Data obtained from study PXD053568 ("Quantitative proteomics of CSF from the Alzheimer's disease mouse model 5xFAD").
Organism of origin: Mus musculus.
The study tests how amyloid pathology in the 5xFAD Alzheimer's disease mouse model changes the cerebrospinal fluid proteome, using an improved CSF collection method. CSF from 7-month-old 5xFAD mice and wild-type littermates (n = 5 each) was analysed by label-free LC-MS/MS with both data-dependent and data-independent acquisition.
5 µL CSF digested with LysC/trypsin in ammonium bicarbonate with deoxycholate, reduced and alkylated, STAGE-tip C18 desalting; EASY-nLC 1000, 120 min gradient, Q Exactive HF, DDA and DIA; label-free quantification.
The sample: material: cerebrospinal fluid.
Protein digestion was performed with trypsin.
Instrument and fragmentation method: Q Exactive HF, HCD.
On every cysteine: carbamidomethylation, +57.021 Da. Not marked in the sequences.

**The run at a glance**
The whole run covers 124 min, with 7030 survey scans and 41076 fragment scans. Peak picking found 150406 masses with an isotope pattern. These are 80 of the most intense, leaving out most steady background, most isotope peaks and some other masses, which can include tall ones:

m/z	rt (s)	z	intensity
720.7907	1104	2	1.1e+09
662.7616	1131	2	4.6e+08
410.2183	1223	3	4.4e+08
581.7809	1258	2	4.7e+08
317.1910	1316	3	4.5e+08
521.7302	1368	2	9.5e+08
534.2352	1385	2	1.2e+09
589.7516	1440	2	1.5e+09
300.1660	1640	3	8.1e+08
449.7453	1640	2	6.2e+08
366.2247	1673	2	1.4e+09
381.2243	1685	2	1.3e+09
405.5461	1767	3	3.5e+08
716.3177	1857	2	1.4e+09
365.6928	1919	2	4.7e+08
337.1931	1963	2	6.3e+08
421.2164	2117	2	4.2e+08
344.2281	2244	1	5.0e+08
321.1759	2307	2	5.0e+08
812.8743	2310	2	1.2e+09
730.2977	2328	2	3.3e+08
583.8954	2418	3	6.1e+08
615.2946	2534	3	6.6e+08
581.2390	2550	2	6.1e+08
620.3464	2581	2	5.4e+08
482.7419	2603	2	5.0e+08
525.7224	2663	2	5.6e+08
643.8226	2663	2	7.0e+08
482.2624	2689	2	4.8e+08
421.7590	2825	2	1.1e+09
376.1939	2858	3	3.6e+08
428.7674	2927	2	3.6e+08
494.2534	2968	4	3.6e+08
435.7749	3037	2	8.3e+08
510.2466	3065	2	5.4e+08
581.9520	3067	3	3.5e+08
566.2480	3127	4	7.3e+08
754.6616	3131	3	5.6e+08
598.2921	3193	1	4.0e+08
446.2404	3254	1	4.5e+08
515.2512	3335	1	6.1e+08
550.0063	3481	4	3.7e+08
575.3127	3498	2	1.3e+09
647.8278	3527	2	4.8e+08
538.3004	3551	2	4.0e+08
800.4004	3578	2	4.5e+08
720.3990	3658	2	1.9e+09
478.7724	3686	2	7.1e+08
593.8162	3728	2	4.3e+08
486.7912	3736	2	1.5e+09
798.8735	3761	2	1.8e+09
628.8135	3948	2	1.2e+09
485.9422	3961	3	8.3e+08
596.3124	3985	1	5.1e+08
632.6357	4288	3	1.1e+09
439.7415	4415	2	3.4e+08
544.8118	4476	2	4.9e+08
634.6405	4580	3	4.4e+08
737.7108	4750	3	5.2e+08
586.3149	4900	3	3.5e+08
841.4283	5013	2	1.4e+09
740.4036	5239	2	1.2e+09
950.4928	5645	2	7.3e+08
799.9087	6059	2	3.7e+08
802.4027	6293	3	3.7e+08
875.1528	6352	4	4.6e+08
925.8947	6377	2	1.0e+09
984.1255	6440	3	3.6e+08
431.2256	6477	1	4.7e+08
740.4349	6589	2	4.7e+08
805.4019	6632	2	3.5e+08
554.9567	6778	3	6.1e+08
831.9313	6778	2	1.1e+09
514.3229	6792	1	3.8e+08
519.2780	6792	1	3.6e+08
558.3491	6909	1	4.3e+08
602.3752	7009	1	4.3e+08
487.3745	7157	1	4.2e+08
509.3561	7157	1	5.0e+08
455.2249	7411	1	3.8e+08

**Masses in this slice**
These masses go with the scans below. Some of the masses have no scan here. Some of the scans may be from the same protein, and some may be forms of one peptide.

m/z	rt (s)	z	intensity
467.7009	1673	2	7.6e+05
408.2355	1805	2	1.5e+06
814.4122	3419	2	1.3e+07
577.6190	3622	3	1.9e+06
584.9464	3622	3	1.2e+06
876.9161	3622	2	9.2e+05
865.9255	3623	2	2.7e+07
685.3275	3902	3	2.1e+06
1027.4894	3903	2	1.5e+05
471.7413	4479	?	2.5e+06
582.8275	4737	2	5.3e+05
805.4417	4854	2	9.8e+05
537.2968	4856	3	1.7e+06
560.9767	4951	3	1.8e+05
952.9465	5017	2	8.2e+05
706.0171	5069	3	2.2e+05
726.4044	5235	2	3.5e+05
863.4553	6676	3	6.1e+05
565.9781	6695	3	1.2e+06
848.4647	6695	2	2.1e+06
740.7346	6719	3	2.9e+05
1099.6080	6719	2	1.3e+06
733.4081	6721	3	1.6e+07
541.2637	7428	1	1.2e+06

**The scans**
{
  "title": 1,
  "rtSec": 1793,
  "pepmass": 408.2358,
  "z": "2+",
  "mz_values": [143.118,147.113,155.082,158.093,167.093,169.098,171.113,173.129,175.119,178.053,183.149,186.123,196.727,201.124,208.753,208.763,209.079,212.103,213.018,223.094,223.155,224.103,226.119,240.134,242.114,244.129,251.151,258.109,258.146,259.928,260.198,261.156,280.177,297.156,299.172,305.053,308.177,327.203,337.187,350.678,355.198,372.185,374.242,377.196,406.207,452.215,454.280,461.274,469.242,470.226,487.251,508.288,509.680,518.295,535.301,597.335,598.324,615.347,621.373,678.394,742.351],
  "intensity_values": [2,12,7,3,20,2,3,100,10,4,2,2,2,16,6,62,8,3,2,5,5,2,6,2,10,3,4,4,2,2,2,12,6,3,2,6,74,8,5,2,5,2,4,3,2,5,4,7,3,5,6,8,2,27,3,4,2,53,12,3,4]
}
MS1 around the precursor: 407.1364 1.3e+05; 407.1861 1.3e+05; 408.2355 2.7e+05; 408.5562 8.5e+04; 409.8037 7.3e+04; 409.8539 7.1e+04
Putative peptide: SLPGSINK
Estimated confidence: 99%
From: Complement C3 (C3, P01027)
Peak identities: {"147.113": "y1", "261.156": "y2", "374.242": "y3", "461.274": "y4", "518.295": "y5", "615.347": "y6", "308.177": "y6++", "201.124": "b2", "355.198": "b4", "244.129": "y2-NH3", "597.335": "y6-H2O", "598.324": "y6-NH3", "299.172": "y6-H2O++", "337.187": "b4-H2O", "173.129": "a2", "327.203": "a4", "155.082": "int. PG", "224.103": "int. PGS-H2O", "240.134": "int. GSI-H2O", "242.114": "int. PGS", "258.146": "int. GSI", "469.242": "int. PGSIN"}

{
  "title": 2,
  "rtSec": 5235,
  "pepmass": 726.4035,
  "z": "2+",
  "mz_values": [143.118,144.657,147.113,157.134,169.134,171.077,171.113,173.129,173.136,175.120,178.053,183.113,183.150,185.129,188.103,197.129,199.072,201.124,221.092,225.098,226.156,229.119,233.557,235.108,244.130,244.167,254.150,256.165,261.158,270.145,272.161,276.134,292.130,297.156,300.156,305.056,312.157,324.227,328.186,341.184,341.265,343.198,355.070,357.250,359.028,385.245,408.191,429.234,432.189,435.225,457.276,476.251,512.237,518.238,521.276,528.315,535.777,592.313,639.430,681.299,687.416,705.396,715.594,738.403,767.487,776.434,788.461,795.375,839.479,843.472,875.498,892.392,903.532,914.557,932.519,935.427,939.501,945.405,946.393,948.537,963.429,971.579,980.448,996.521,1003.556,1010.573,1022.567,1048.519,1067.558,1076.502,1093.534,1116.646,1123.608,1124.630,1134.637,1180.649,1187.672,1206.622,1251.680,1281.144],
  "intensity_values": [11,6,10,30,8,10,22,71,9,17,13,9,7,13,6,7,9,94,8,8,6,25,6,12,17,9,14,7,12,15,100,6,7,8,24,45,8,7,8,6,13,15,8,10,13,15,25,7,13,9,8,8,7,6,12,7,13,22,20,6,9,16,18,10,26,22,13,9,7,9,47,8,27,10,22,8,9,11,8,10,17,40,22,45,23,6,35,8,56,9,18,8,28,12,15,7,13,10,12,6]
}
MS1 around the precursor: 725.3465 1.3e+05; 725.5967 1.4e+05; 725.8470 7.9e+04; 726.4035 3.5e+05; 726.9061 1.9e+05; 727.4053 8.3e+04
Putative peptide: TVAIAGYALALM[+15.9949]NK
Estimated confidence: 99%
From: Complement C3 (C3, P01027)
Peak identities: {"147.113": "y1", "261.158": "y2", "408.191": "y3", "521.276": "y4", "592.313": "y5", "705.396": "y6", "776.434": "y7", "939.501": "y8", "996.521": "y9", "1067.558": "y10", "1180.649": "y11", "1251.680": "y12", "201.124": "b2", "272.161": "b3", "385.245": "b4", "244.130": "y2-NH3", "457.276": "y4-CH4SO", "528.315": "y5-CH4SO", "875.498": "y8-CH4SO", "932.519": "y9-CH4SO", "1003.556": "y10-CH4SO", "1116.646": "y11-CH4SO", "183.113": "b2-H2O", "254.150": "b3-H2O", "173.129": "a2", "244.167": "a3", "357.250": "a4", "256.165": "int. AIA", "292.130": "int. AGY"}

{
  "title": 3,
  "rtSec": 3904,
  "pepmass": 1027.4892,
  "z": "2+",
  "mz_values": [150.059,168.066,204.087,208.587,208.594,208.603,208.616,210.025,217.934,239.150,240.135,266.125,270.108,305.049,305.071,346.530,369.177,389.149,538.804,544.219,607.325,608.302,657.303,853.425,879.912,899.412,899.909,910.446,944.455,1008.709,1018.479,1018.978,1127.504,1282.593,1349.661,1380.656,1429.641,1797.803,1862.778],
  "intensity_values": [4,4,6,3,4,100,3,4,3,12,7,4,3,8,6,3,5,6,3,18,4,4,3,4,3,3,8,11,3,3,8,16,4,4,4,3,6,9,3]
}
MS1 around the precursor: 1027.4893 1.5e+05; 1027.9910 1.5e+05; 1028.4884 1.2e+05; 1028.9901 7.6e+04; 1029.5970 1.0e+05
Putative peptide: QKPDGVFQEDGPVIHQEM
Estimated confidence: 90%
From: Complement C3 (C3, P01027)
Peak identities: {"150.059": "y1", "544.219": "y4", "657.303": "y5", "853.425": "y7", "910.446": "y8", "1429.641": "y12", "1797.803": "y16", "899.412": "y16++", "389.149": "y3-H2O", "239.150": "b2-H2O", "240.135": "b2-NH3", "607.325": "b6-H2O", "608.302": "b6-NH3", "1127.504": "b10-NH3", "1380.656": "b13-NH3", "944.455": "b17-NH3++", "1018.479": "parent-H2O++", "1018.978": "parent-NH3++", "266.125": "int. HQ", "270.108": "int. PDG", "369.177": "int. PDGV"}

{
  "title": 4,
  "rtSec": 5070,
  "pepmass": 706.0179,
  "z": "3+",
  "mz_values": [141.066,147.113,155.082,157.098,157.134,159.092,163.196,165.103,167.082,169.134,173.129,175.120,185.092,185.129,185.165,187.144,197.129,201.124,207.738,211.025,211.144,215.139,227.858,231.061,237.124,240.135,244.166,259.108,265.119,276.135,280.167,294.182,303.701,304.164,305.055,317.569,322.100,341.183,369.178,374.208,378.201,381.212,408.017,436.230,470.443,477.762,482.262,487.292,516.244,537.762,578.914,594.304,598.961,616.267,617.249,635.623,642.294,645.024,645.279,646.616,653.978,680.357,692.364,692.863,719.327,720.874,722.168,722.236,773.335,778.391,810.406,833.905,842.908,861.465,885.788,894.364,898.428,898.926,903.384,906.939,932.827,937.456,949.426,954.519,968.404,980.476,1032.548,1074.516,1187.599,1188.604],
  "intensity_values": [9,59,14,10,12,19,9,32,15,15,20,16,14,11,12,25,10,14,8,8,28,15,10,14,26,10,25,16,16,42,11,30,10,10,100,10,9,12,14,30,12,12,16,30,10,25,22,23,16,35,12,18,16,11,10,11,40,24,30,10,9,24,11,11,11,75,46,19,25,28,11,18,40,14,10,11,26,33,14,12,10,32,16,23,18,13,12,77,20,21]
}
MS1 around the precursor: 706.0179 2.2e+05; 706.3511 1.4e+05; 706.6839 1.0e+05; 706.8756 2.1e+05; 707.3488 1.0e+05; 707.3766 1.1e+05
Putative peptide: GVFQEDGPVIHQEMIGGFR
Estimated confidence: 99%
From: Complement C3 (C3, P01027)
Peak identities: {"175.120": "y1", "436.230": "y4", "680.357": "y6", "937.456": "y8", "1074.516": "y9", "537.762": "y9++", "1187.599": "y10", "594.304": "y10++", "692.364": "y12++", "720.874": "y13++", "778.391": "y14++", "842.908": "y15++", "906.939": "y16++", "980.476": "y17++", "157.098": "b2", "304.164": "b3", "833.905": "y15-H2O++", "898.428": "y16-NH3++", "369.178": "int. DGPV", "692.863": "y12++ iso1", "898.926": "y16-NH3++ iso1", "1188.604": "y10 iso1"}

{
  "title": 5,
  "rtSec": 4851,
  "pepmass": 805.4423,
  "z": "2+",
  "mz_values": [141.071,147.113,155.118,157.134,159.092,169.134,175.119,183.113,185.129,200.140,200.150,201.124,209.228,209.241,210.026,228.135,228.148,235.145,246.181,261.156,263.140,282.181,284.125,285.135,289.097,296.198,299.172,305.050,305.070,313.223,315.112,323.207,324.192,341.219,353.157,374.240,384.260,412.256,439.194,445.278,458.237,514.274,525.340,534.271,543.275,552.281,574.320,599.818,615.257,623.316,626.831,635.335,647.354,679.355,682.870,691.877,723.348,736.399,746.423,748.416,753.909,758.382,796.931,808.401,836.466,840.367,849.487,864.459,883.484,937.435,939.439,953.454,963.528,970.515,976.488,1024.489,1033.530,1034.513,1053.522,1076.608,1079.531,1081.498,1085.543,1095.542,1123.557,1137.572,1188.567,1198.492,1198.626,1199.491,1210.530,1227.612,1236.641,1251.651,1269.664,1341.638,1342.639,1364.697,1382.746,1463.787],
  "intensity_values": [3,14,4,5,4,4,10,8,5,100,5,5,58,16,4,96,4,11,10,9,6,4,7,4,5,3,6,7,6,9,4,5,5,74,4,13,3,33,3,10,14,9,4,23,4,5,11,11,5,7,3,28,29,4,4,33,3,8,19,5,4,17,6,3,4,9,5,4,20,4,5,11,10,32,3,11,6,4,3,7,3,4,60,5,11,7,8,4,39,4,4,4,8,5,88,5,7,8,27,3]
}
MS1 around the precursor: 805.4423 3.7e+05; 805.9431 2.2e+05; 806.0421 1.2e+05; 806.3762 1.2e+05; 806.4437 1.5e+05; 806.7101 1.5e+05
Putative peptide: NLIAIDSHVLCGAVK
Estimated confidence: 99%
From: Complement C3 (C3, P01027)
Peak identities: {"147.113": "y1", "246.181": "y2", "374.240": "y4", "534.271": "y5", "647.354": "y6", "746.423": "y7", "883.484": "y8", "970.515": "y9", "1085.543": "y10", "543.275": "y10++", "1198.626": "y11", "599.818": "y11++", "1269.664": "y12", "635.335": "y12++", "1382.746": "y13", "691.877": "y13++", "748.416": "y14++", "228.135": "b2", "341.219": "b3", "412.256": "b4", "525.340": "b5", "864.459": "b8", "963.528": "b9", "1076.608": "b10", "1236.641": "b11", "1364.697": "b13", "1251.651": "y12-H2O", "682.870": "y13-H2O++", "323.207": "b3-H2O", "324.192": "b3-NH3", "200.140": "a2", "313.223": "a3", "384.260": "a4", "836.466": "a8", "796.931": "parent-NH3++", "157.134": "int. IA-CO", "185.129": "int. IA", "289.097": "int. CGA", "439.194": "int. DSHV"}

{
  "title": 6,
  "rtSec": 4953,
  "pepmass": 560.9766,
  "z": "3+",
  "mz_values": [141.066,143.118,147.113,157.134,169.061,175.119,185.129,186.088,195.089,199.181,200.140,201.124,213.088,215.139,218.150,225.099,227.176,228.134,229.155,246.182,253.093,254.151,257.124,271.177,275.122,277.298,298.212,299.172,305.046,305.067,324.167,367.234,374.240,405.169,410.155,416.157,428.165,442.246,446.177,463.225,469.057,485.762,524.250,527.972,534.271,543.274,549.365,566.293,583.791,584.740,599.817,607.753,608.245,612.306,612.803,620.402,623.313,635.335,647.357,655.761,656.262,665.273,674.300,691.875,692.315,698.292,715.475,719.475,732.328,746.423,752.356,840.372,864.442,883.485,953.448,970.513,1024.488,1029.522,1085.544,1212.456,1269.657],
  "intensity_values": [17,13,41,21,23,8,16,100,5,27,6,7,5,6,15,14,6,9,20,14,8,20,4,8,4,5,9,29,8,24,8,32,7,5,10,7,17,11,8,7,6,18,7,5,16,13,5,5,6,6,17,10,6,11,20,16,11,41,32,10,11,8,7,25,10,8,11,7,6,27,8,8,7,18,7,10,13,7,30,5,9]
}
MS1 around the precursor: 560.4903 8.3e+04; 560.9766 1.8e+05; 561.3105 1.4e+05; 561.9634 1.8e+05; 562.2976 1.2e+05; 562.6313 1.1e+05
Relative to scan 5, this peptide measures about 71.04 Da heavier. Shared peaks include scan 5's y8, y9, y10, y10++, y11++, y12, y12++ and y13++. Moved by the same mass: that scan's b2 to 299.172 (b3 here).
Putative peptide: ANLIAIDSHVLCGAVK
Estimated confidence: 99%
From: Complement C3 (C3, P01027)
Peak identities: {"147.113": "y1", "246.182": "y2", "374.240": "y4", "534.271": "y5", "647.357": "y6", "746.423": "y7", "883.485": "y8", "442.246": "y8++", "970.513": "y9", "485.762": "y9++", "1085.544": "y10", "543.274": "y10++", "599.817": "y11++", "1269.657": "y12", "635.335": "y12++", "691.875": "y13++", "186.088": "b2", "299.172": "b3", "229.155": "y2-NH3", "169.061": "b2-NH3", "271.177": "a3", "157.134": "int. IA-CO", "185.129": "int. IA", "199.181": "int. LI-CO", "200.140": "int. NL-CO", "225.099": "int. SH", "227.176": "int. LI", "228.134": "int. NL", "298.212": "int. LIA", "324.167": "int. SHV"}

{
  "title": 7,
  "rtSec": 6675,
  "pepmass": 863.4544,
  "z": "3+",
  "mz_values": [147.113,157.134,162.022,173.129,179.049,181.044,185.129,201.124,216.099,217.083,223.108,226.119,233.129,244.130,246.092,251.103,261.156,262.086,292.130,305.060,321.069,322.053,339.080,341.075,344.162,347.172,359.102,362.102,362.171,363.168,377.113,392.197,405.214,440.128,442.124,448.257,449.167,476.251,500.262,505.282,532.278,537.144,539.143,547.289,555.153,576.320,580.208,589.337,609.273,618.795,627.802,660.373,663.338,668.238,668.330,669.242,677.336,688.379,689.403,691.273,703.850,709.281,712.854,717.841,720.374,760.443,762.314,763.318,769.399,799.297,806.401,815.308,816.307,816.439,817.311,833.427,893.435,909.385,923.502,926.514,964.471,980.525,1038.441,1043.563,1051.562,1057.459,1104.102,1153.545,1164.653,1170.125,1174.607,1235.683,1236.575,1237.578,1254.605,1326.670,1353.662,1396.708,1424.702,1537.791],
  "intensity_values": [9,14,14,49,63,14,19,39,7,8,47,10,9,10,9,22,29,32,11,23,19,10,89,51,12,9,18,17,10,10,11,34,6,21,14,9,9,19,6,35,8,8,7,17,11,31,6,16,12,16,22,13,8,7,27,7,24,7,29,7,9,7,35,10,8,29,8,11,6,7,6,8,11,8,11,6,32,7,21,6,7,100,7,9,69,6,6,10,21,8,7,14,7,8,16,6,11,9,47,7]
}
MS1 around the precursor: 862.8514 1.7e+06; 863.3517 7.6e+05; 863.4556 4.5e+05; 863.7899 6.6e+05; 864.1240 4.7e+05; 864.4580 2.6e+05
Putative peptide: SYMNLQRPYTVAIAGYALALMNK
Estimated confidence: 99%
From: Complement C3 (C3, P01027)
Peak identities: {"147.113": "y1", "261.156": "y2", "392.197": "y3", "505.282": "y4", "576.320": "y5", "689.403": "y6", "760.443": "y7", "923.502": "y8", "980.525": "y9", "1051.562": "y10", "1164.653": "y11", "1235.683": "y12", "926.514": "y17++", "1104.102": "y20++", "251.103": "b2", "609.273": "b5", "893.435": "b7", "1153.545": "b9", "1254.605": "b10", "627.802": "b10++", "1353.662": "b11", "677.336": "b11++", "1424.702": "b12", "712.854": "b12++", "1537.791": "b13", "769.399": "b13++", "833.427": "b15++", "244.130": "y2-NH3", "1236.575": "b10-H2O", "1237.578": "b10-NH3", "618.795": "b10-H2O++", "668.330": "b11-H2O++", "703.850": "b12-H2O++", "223.108": "a2", "1396.708": "a12", "157.134": "int. AI-CO", "173.129": "int. TV-CO", "185.129": "int. AI", "201.124": "int. TV", "246.092": "int. MN", "292.130": "int. AGY", "344.162": "int. PYT-H2O", "362.171": "int. PYT", "363.168": "int. AGYA", "405.214": "int. IAGY", "532.278": "int. PYTVA"}

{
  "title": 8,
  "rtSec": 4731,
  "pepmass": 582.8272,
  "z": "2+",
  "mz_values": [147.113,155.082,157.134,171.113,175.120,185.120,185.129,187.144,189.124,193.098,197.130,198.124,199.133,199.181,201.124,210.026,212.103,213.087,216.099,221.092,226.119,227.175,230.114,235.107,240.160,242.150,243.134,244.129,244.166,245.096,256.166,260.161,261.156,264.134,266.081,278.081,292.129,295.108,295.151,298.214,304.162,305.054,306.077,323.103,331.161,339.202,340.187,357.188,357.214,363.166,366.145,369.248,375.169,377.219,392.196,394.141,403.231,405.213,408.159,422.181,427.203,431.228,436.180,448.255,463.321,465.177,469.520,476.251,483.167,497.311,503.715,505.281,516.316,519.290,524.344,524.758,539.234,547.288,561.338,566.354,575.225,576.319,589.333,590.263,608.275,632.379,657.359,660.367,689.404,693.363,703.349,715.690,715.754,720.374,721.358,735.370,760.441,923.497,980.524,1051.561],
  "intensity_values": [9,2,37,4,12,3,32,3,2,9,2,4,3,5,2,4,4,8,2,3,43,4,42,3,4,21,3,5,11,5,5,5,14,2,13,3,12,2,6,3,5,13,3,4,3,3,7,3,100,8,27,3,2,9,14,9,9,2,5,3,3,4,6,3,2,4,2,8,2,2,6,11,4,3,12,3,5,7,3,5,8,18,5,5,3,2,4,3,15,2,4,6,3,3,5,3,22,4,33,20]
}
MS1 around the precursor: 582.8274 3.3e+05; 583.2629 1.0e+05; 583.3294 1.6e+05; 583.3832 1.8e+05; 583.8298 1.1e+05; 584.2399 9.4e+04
Against scan 7, this peptide measures about 1423.70 Da lighter. The peaks in common include scan 7's y3, y4, y5, y6, y7, y8, y9 and y10.
Putative peptide: IAGYALALMNK
Estimated confidence: 99%
From: Complement C3 (C3, P01027)
Peak identities: {"147.113": "y1", "261.156": "y2", "392.196": "y3", "505.281": "y4", "576.319": "y5", "689.404": "y6", "760.441": "y7", "923.497": "y8", "980.524": "y9", "1051.561": "y10", "185.129": "b2", "242.150": "b3", "405.213": "b4", "476.251": "b5", "589.333": "b6", "660.367": "b7", "244.129": "y2-NH3", "375.169": "y3-NH3", "157.134": "a2", "377.219": "a4", "448.255": "a5", "561.338": "a6", "632.379": "a7", "256.166": "int. ALA", "292.129": "int. AGY", "298.214": "int. LAL", "363.166": "int. AGYA", "369.248": "int. ALAL"}

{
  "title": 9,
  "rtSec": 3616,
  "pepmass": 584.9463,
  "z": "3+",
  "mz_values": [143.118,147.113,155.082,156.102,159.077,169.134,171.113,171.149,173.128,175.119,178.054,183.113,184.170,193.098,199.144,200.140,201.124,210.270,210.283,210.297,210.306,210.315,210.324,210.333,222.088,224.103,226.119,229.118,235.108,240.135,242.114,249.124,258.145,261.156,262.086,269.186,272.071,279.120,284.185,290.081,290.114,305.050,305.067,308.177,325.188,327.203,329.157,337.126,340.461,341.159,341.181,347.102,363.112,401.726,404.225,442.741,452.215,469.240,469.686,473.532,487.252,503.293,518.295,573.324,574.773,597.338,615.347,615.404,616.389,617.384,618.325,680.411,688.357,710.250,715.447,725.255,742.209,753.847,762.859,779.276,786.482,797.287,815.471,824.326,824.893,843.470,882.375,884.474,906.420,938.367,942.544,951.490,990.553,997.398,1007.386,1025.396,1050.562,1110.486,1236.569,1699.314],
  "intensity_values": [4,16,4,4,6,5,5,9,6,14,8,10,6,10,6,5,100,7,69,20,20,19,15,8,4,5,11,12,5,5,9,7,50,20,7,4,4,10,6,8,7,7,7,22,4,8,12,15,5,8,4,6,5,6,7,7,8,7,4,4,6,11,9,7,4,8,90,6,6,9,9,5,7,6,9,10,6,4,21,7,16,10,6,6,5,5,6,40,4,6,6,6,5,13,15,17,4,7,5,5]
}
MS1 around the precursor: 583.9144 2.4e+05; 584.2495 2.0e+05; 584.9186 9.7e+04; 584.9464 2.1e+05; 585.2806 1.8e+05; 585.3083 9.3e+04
Against scan 1, this peptide measures about 937.36 Da heavier. Shared peaks include that scan's y1, y2, y5, y6 and y6++.
Putative peptide: DICEGQVNSLPGSINK and a sodium ion in place of a proton (+21.982 Da), position not fixed by the fragments
Estimated confidence: 90%
From: Complement C3 (C3, P01027)
Peak identities: {"147.113": "y1", "261.156": "y2", "518.295": "y5", "615.347": "y6", "308.177": "y6++", "815.471": "y8", "762.859": "y14++", "229.118": "b2", "725.255": "b6", "824.326": "b7", "938.367": "b8", "1025.396": "b9", "597.338": "y6-H2O", "753.847": "y14-H2O++", "1007.386": "b9-H2O", "201.124": "a2", "997.398": "a9", "224.103": "int. PGS-H2O", "240.135": "int. GSI-H2O", "242.114": "int. PGS", "258.145": "int. GSI", "469.240": "int. PGSIN"}

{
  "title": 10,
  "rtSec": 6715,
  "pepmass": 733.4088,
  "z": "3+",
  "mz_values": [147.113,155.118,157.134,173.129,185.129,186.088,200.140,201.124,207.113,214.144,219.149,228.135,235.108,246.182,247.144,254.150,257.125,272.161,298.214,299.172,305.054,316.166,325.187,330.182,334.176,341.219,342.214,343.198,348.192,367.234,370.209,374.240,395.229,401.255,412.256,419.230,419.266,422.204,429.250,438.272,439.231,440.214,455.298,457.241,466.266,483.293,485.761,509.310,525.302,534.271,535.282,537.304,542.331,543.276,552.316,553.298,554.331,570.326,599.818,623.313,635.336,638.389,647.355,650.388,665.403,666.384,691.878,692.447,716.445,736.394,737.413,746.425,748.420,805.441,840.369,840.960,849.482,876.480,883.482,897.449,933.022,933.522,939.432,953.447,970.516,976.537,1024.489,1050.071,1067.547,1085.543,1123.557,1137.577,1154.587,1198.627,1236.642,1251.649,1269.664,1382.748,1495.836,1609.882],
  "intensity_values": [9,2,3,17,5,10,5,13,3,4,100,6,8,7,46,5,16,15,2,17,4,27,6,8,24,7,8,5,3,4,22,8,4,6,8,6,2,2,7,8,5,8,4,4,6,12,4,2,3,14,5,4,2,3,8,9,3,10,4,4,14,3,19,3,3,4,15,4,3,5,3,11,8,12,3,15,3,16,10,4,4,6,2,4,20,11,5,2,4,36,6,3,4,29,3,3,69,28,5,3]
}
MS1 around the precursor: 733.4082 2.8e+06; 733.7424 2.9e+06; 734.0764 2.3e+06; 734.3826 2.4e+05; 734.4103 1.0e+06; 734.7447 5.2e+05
Against scan 6, the neutral mass is about 517.30 Da heavier. The peaks in common include that scan's y9, y9++, y10, y10++, y11++, y12, y12++ and y13++.
Putative peptide: VFSLAANLIAIDSHVLCGAVK
Estimated confidence: 99%
From: Complement C3 (C3, P01027)
Peak identities: {"147.113": "y1", "246.182": "y2", "374.240": "y4", "534.271": "y5", "647.355": "y6", "746.425": "y7", "883.482": "y8", "970.516": "y9", "485.761": "y9++", "1085.543": "y10", "543.276": "y10++", "1198.627": "y11", "599.818": "y11++", "1269.664": "y12", "635.336": "y12++", "1382.748": "y13", "691.878": "y13++", "1495.836": "y14", "748.420": "y14++", "1609.882": "y15", "805.441": "y15++", "840.960": "y16++", "876.480": "y17++", "933.022": "y18++", "976.537": "y19++", "1050.071": "y20++", "247.144": "b2", "334.176": "b3", "1251.649": "y12-H2O", "316.166": "b3-H2O", "429.250": "b4-H2O", "219.149": "a2", "157.134": "int. LA-CO", "173.129": "int. SL-CO", "185.129": "int. LA", "186.088": "int. AN", "200.140": "int. NL-CO", "201.124": "int. SL", "207.113": "int. FS-CO", "228.135": "int. NL", "235.108": "int. FS", "254.150": "int. SLA-H2O", "257.125": "int. AAN", "272.161": "int. SLA", "298.214": "int. LIA", "299.172": "int. ANL", "330.182": "int. FSL-H2O", "341.219": "int. NLI", "343.198": "int. SLAA", "348.192": "int. FSL", "370.209": "int. LAAN", "412.256": "int. ANLI", "419.230": "int. FSLA", "933.522": "y18++ iso1"}

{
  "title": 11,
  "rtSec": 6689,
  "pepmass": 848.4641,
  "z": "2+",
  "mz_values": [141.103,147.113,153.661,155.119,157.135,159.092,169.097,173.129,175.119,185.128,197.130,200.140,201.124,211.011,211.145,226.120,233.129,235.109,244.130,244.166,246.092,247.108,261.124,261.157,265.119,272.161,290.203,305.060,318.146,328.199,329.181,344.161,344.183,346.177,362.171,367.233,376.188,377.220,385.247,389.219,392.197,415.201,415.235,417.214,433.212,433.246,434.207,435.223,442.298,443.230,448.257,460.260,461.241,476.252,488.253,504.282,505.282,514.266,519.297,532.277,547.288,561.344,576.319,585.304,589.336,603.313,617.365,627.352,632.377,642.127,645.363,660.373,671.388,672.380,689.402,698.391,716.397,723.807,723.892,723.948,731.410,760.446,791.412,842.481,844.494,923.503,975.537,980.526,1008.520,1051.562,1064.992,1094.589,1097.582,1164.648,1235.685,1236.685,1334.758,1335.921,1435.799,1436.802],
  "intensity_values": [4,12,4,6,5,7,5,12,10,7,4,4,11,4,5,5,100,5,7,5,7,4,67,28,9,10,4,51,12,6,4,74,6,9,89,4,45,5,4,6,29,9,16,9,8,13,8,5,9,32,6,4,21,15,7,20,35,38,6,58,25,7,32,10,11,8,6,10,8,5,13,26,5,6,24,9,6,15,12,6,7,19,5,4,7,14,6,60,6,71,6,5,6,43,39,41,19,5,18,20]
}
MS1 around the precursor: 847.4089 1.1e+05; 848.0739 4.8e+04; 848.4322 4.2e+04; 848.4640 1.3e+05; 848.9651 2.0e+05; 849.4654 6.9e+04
Relative to scan 8, the neutral mass is about 531.27 Da heavier. Shared peaks include scan 8's y3, y4, y5, y6, y7, y8, y9 and y10. Shifted by that mass: scan 8's b2 to 716.397 (b7 here).
Putative peptide: PYTVAIAGYALALMNK
Estimated confidence: 99%
From: Complement C3 (C3, P01027)
Peak identities: {"147.113": "y1", "261.157": "y2", "392.197": "y3", "505.282": "y4", "576.319": "y5", "689.402": "y6", "760.446": "y7", "923.503": "y8", "980.526": "y9", "1051.562": "y10", "1164.648": "y11", "1235.685": "y12", "1334.758": "y13", "1435.799": "y14", "261.124": "b2", "362.171": "b3", "461.241": "b4", "532.277": "b5", "645.363": "b6", "716.397": "b7", "244.130": "y2-NH3", "488.253": "y4-NH3", "672.380": "y6-NH3", "344.161": "b3-H2O", "443.230": "b4-H2O", "514.266": "b5-H2O", "627.352": "b6-H2O", "698.391": "b7-H2O", "233.129": "a2", "433.246": "a4", "504.282": "a5", "617.365": "a6", "157.135": "int. AI-CO", "173.129": "int. TV-CO", "185.128": "int. AI", "201.124": "int. TV", "235.109": "int. YA", "246.092": "int. MN", "247.108": "int. YT-H2O", "265.119": "int. YT", "272.161": "int. TVA", "385.247": "int. TVAI", "435.223": "int. YTVA", "1236.685": "y12 iso1", "1436.802": "y14 iso1"}

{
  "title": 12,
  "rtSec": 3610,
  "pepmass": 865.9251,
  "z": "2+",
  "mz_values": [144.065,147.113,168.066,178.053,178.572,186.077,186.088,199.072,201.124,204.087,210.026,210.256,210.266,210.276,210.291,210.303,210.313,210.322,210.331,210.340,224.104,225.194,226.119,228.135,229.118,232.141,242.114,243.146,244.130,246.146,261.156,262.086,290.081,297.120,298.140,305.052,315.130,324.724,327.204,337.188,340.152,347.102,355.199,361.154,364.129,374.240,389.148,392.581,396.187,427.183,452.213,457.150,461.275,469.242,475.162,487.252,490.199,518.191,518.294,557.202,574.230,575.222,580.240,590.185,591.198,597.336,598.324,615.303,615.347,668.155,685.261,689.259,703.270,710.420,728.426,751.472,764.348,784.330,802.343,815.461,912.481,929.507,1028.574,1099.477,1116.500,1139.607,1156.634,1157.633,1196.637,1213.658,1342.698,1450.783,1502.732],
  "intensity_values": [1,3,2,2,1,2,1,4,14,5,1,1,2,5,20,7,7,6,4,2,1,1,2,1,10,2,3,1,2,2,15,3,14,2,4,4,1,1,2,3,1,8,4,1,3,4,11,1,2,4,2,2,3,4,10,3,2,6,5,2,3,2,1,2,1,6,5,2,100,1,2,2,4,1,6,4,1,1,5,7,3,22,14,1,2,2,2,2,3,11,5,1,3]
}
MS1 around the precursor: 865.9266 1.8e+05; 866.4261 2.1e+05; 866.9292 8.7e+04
Compared with scan 9, the neutral mass is about 21.98 Da lighter. Recurring here: that scan's b2, y1, y2, y5, y6 and y8. Moved by the same mass: that scan's b6 to 703.270, b7 to 802.343.
Putative peptide: DICEGQVNSLPGSINK
Estimated confidence: 99%
From: Complement C3 (C3, P01027)
Peak identities: {"147.113": "y1", "261.156": "y2", "374.240": "y3", "461.275": "y4", "518.294": "y5", "615.347": "y6", "728.426": "y7", "815.461": "y8", "929.507": "y9", "1028.574": "y10", "1156.634": "y11", "1213.658": "y12", "1342.698": "y13", "1502.732": "y14", "229.118": "b2", "389.148": "b3", "518.191": "b4", "703.270": "b6", "802.343": "b7", "1116.500": "b10", "243.146": "y2-H2O", "244.130": "y2-NH3", "597.336": "y6-H2O", "598.324": "y6-NH3", "710.420": "y7-H2O", "912.481": "y9-NH3", "1139.607": "y11-NH3", "1196.637": "y12-NH3", "557.202": "b5-H2O", "685.261": "b6-H2O", "784.330": "b7-H2O", "1099.477": "b10-NH3", "201.124": "a2", "361.154": "a3", "490.199": "a4", "186.088": "int. GQ", "224.104": "int. PGS-H2O", "228.135": "int. QV", "242.114": "int. PGS", "262.086": "int. CE-CO", "290.081": "int. CE", "297.120": "int. EGQ-H2O", "315.130": "int. EGQ", "347.102": "int. CEG", "355.199": "int. SLPG", "469.242": "int. PGSIN", "475.162": "int. CEGQ", "1157.633": "y11 iso1"}

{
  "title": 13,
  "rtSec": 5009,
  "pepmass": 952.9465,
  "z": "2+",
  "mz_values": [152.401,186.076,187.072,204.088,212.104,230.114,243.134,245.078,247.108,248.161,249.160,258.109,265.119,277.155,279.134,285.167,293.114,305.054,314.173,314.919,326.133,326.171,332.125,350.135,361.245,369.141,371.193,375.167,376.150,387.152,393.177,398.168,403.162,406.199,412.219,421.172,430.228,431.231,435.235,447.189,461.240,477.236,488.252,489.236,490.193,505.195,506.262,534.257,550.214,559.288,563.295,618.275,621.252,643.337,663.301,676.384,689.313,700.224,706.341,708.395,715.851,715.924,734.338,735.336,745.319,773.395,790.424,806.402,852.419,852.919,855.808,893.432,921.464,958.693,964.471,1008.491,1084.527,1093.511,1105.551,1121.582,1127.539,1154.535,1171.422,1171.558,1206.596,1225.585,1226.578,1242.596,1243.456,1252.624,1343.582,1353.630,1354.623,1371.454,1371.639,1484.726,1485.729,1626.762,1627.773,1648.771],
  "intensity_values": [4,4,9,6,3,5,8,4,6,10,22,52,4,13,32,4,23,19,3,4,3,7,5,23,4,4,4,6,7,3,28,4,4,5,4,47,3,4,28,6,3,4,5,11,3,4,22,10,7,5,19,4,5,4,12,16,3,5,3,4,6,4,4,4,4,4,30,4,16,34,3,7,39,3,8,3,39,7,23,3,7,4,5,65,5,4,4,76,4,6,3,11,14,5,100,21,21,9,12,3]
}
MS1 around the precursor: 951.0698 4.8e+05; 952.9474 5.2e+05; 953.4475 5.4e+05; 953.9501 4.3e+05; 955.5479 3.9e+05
Putative peptide: AGEYIEASYMNLQRPY
Estimated confidence: 99%
From: Complement C3 (C3, P01027)
Peak identities: {"279.134": "y2", "435.235": "y3", "563.295": "y4", "676.384": "y5", "790.424": "y6", "921.464": "y7", "1084.527": "y8", "1171.558": "y9", "1242.596": "y10", "1371.639": "y11", "1484.726": "y12", "258.109": "b3", "421.172": "b4", "534.257": "b5", "663.301": "b6", "734.338": "b7", "1626.762": "b14", "773.395": "y6-NH3", "1154.535": "y9-NH3", "1353.630": "y11-H2O", "1354.623": "y11-NH3", "403.162": "b4-H2O", "230.114": "a3", "393.177": "a4", "506.262": "a5", "706.341": "a7", "187.072": "int. GE", "243.134": "int. IE", "249.160": "int. YI-CO", "265.119": "int. EY-CO", "277.155": "int. YI", "285.167": "int. QR", "293.114": "int. EY", "314.173": "int. IEA", "332.125": "int. GEY-H2O", "350.135": "int. GEY", "406.199": "int. EYI", "477.236": "int. YIEA", "1485.729": "y12 iso1", "1627.773": "b14 iso1"}

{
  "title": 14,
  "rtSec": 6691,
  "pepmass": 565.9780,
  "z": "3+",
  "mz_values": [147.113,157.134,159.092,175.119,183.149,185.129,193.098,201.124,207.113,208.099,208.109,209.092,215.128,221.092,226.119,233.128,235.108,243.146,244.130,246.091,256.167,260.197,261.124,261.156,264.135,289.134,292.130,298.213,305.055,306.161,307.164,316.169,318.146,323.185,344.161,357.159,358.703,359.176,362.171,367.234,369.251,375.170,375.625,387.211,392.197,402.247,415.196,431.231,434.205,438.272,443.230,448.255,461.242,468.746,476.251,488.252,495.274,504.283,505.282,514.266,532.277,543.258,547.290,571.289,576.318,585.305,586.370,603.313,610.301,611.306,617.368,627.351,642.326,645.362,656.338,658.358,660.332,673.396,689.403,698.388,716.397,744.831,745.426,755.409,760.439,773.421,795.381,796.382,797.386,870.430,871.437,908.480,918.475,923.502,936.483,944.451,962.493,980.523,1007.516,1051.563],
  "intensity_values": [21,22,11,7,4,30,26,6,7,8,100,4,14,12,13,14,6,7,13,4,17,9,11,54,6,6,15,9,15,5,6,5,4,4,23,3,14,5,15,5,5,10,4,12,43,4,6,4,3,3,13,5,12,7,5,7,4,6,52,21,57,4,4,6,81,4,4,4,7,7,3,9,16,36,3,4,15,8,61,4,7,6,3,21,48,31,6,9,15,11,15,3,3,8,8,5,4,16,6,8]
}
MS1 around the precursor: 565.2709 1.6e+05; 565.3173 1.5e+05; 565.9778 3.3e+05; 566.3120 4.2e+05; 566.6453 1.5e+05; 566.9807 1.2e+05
Same neutral mass as scan 11, at another charge and at about the same time. Recurring here: that scan's y3, y4, y5, y6, y7, y8, y9 and y10.
Putative peptide: PYTVAIAGYALALMNK
Estimated confidence: 99%
From: Complement C3 (C3, P01027)
Peak identities: {"147.113": "y1", "261.156": "y2", "392.197": "y3", "505.282": "y4", "576.318": "y5", "689.403": "y6", "760.439": "y7", "923.502": "y8", "980.523": "y9", "1051.563": "y10", "261.124": "b2", "362.171": "b3", "461.242": "b4", "532.277": "b5", "645.362": "b6", "716.397": "b7", "773.421": "b8", "936.483": "b9", "1007.516": "b10", "243.146": "y2-H2O", "244.130": "y2-NH3", "375.170": "y3-NH3", "488.252": "y4-NH3", "344.161": "b3-H2O", "443.230": "b4-H2O", "514.266": "b5-H2O", "627.351": "b6-H2O", "698.388": "b7-H2O", "755.409": "b8-H2O", "918.475": "b9-H2O", "233.128": "a2", "504.283": "a5", "617.368": "a6", "745.426": "a8", "157.134": "int. AI-CO", "185.129": "int. AI", "193.098": "int. GY-CO", "201.124": "int. TV", "207.113": "int. YA-CO", "221.092": "int. GY", "235.108": "int. YA", "246.091": "int. MN", "256.167": "int. AIA", "292.130": "int. AGY", "298.213": "int. LAL", "316.169": "int. ALM", "359.176": "int. LMN", "369.251": "int. ALAL"}

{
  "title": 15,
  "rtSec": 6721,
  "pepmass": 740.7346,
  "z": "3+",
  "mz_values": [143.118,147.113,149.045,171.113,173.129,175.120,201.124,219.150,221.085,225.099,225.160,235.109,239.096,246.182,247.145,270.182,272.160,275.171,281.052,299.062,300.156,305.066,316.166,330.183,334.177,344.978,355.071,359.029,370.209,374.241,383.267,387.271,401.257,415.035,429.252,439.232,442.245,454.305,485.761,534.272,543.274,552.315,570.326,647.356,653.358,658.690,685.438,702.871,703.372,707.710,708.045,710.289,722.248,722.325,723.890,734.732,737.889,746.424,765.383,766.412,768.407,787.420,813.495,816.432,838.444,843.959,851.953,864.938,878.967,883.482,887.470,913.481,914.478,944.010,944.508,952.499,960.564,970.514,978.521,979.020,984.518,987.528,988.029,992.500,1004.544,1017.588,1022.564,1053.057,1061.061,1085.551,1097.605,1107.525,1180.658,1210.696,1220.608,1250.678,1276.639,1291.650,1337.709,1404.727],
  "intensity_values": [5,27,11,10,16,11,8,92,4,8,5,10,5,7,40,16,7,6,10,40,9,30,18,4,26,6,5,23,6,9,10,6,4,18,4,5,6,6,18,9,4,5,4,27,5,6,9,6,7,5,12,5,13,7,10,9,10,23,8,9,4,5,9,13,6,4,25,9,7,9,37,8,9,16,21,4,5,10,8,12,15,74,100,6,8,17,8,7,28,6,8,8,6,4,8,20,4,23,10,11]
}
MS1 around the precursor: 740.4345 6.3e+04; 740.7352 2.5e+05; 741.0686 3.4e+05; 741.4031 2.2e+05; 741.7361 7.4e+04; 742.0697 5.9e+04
Relative to scan 10, the neutral mass is about 21.98 Da heavier. Recurring here: scan 10's y2, y4, y5, y6, y7, y8, y9 and y9++. Shifted by that mass, divided by the ion's charge: scan 10's y10 to 1107.525, y11 to 1220.608, y12 to 1291.650, y13 to 1404.727, y13++ to 702.871.
Putative peptide: VFSLAANLIAIDSHVLCGAVK, carrying a sodium ion in place of a proton (+21.982 Da) at an undetermined site
Estimated confidence: 90%
From: Complement C3 (C3, P01027)
Peak identities: {"147.113": "y1", "246.182": "y2", "374.241": "y4", "534.272": "y5", "647.356": "y6", "746.424": "y7", "883.482": "y8", "442.245": "y8++", "970.514": "y9", "485.761": "y9++", "1107.525": "y10", "1220.608": "y11", "1291.650": "y12", "1404.727": "y13", "702.871": "y13++", "816.432": "y15++", "851.953": "y16++", "887.470": "y17++", "944.010": "y18++", "987.528": "y19++", "658.690": "y19+++", "1061.061": "y20++", "707.710": "y20+++", "247.145": "b2", "334.177": "b3", "703.372": "b7", "1250.678": "b12", "1337.709": "b13", "737.889": "b14++", "787.420": "b15++", "843.959": "b16++", "952.499": "b18++", "978.521": "y19-H2O++", "316.166": "b3-H2O", "429.252": "b4-H2O", "219.150": "a2", "734.732": "parent-H2O+++", "143.118": "int. AV-CO", "171.113": "int. AV", "173.129": "int. SL-CO", "201.124": "int. SL", "225.099": "int. SH", "235.109": "int. FS", "272.160": "int. SLA", "370.209": "int. LAAN", "708.045": "y20+++ iso1", "944.508": "y18++ iso1", "979.020": "y19-H2O++ iso1", "988.029": "y19++ iso1"}

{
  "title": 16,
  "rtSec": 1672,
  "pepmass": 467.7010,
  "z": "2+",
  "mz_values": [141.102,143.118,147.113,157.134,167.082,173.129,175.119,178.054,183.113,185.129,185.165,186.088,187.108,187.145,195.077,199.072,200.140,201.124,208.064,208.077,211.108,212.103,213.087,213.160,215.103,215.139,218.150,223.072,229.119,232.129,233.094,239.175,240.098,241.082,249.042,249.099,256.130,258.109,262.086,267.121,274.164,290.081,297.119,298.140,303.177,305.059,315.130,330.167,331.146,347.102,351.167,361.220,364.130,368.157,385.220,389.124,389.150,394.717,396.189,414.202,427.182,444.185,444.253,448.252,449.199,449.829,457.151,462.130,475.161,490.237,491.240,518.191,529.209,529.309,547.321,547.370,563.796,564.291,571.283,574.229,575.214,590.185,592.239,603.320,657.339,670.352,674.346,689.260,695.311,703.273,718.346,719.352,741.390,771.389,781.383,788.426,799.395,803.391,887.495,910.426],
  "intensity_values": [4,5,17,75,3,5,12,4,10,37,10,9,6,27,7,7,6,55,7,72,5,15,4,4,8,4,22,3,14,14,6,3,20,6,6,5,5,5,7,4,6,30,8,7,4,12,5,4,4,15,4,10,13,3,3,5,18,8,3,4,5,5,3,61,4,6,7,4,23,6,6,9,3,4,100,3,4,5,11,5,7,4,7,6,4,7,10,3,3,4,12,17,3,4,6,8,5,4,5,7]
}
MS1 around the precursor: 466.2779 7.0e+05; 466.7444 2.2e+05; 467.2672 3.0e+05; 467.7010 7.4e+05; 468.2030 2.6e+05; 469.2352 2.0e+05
Relative to scan 12, the neutral mass is about 796.45 Da lighter. The peaks in common include scan 12's b2, b3, b4 and b6. Shifted by that mass: that scan's y10 to 232.129 (y2 here).
Putative peptide: DICEGQVN
Estimated confidence: 60%
Not ruled out: something else (40%)
From: Complement C3 (C3, P01027), if the peptide is right
Peak identities: {"232.129": "y2", "229.119": "b2", "389.150": "b3", "518.191": "b4", "575.214": "b5", "703.273": "b6", "215.103": "y2-NH3", "689.260": "y6-NH3", "211.108": "b2-H2O", "201.124": "a2"}

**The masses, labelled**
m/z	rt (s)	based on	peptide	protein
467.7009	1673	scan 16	DICEGQVN (uncertain)	C3, if the peptide is right
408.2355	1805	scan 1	SLPGSINK	C3
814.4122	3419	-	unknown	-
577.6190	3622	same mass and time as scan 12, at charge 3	DICEGQVNSLPGSINK	C3
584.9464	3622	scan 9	DICEGQVNSLPGSINK with a sodium ion in place of a proton (+21.982 Da) (unlocalised)	C3
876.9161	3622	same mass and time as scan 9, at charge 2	DICEGQVNSLPGSINK + a sodium ion in place of a proton (+21.982 Da) (site open)	C3
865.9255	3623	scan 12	DICEGQVNSLPGSINK	C3
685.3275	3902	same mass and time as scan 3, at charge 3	QKPDGVFQEDGPVIHQEM	C3
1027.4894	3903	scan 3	QKPDGVFQEDGPVIHQEM	C3
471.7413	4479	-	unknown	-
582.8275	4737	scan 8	IAGYALALMNK	C3
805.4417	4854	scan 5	NLIAIDSHVLCGAVK	C3
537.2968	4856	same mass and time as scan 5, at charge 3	NLIAIDSHVLCGAVK	C3
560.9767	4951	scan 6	ANLIAIDSHVLCGAVK	C3
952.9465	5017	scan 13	AGEYIEASYMNLQRPY	C3
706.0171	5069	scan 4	GVFQEDGPVIHQEMIGGFR	C3
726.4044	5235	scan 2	TVAIAGYALALM[+15.9949]NK	C3
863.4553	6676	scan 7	SYMNLQRPYTVAIAGYALALMNK	C3
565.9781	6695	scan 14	PYTVAIAGYALALMNK	C3
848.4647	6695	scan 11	PYTVAIAGYALALMNK	C3
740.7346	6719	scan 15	VFSLAANLIAIDSHVLCGAVK with a sodium ion in place of a proton (+21.982 Da) (unlocalised)	C3
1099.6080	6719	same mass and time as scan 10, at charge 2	VFSLAANLIAIDSHVLCGAVK	C3
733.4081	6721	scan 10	VFSLAANLIAIDSHVLCGAVK	C3
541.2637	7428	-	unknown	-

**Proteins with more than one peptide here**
- Scans 1, 2, 3, 4, 5, 6, 7, 8, 9, 10, 11, 12, 13, 14 and 15: 12 peptides of Complement C3 (C3, P01027). These scans cover residues 1085-1105, 1112-1134 and 1156-1201 of its 1663 residues. Scan 16 may belong here too.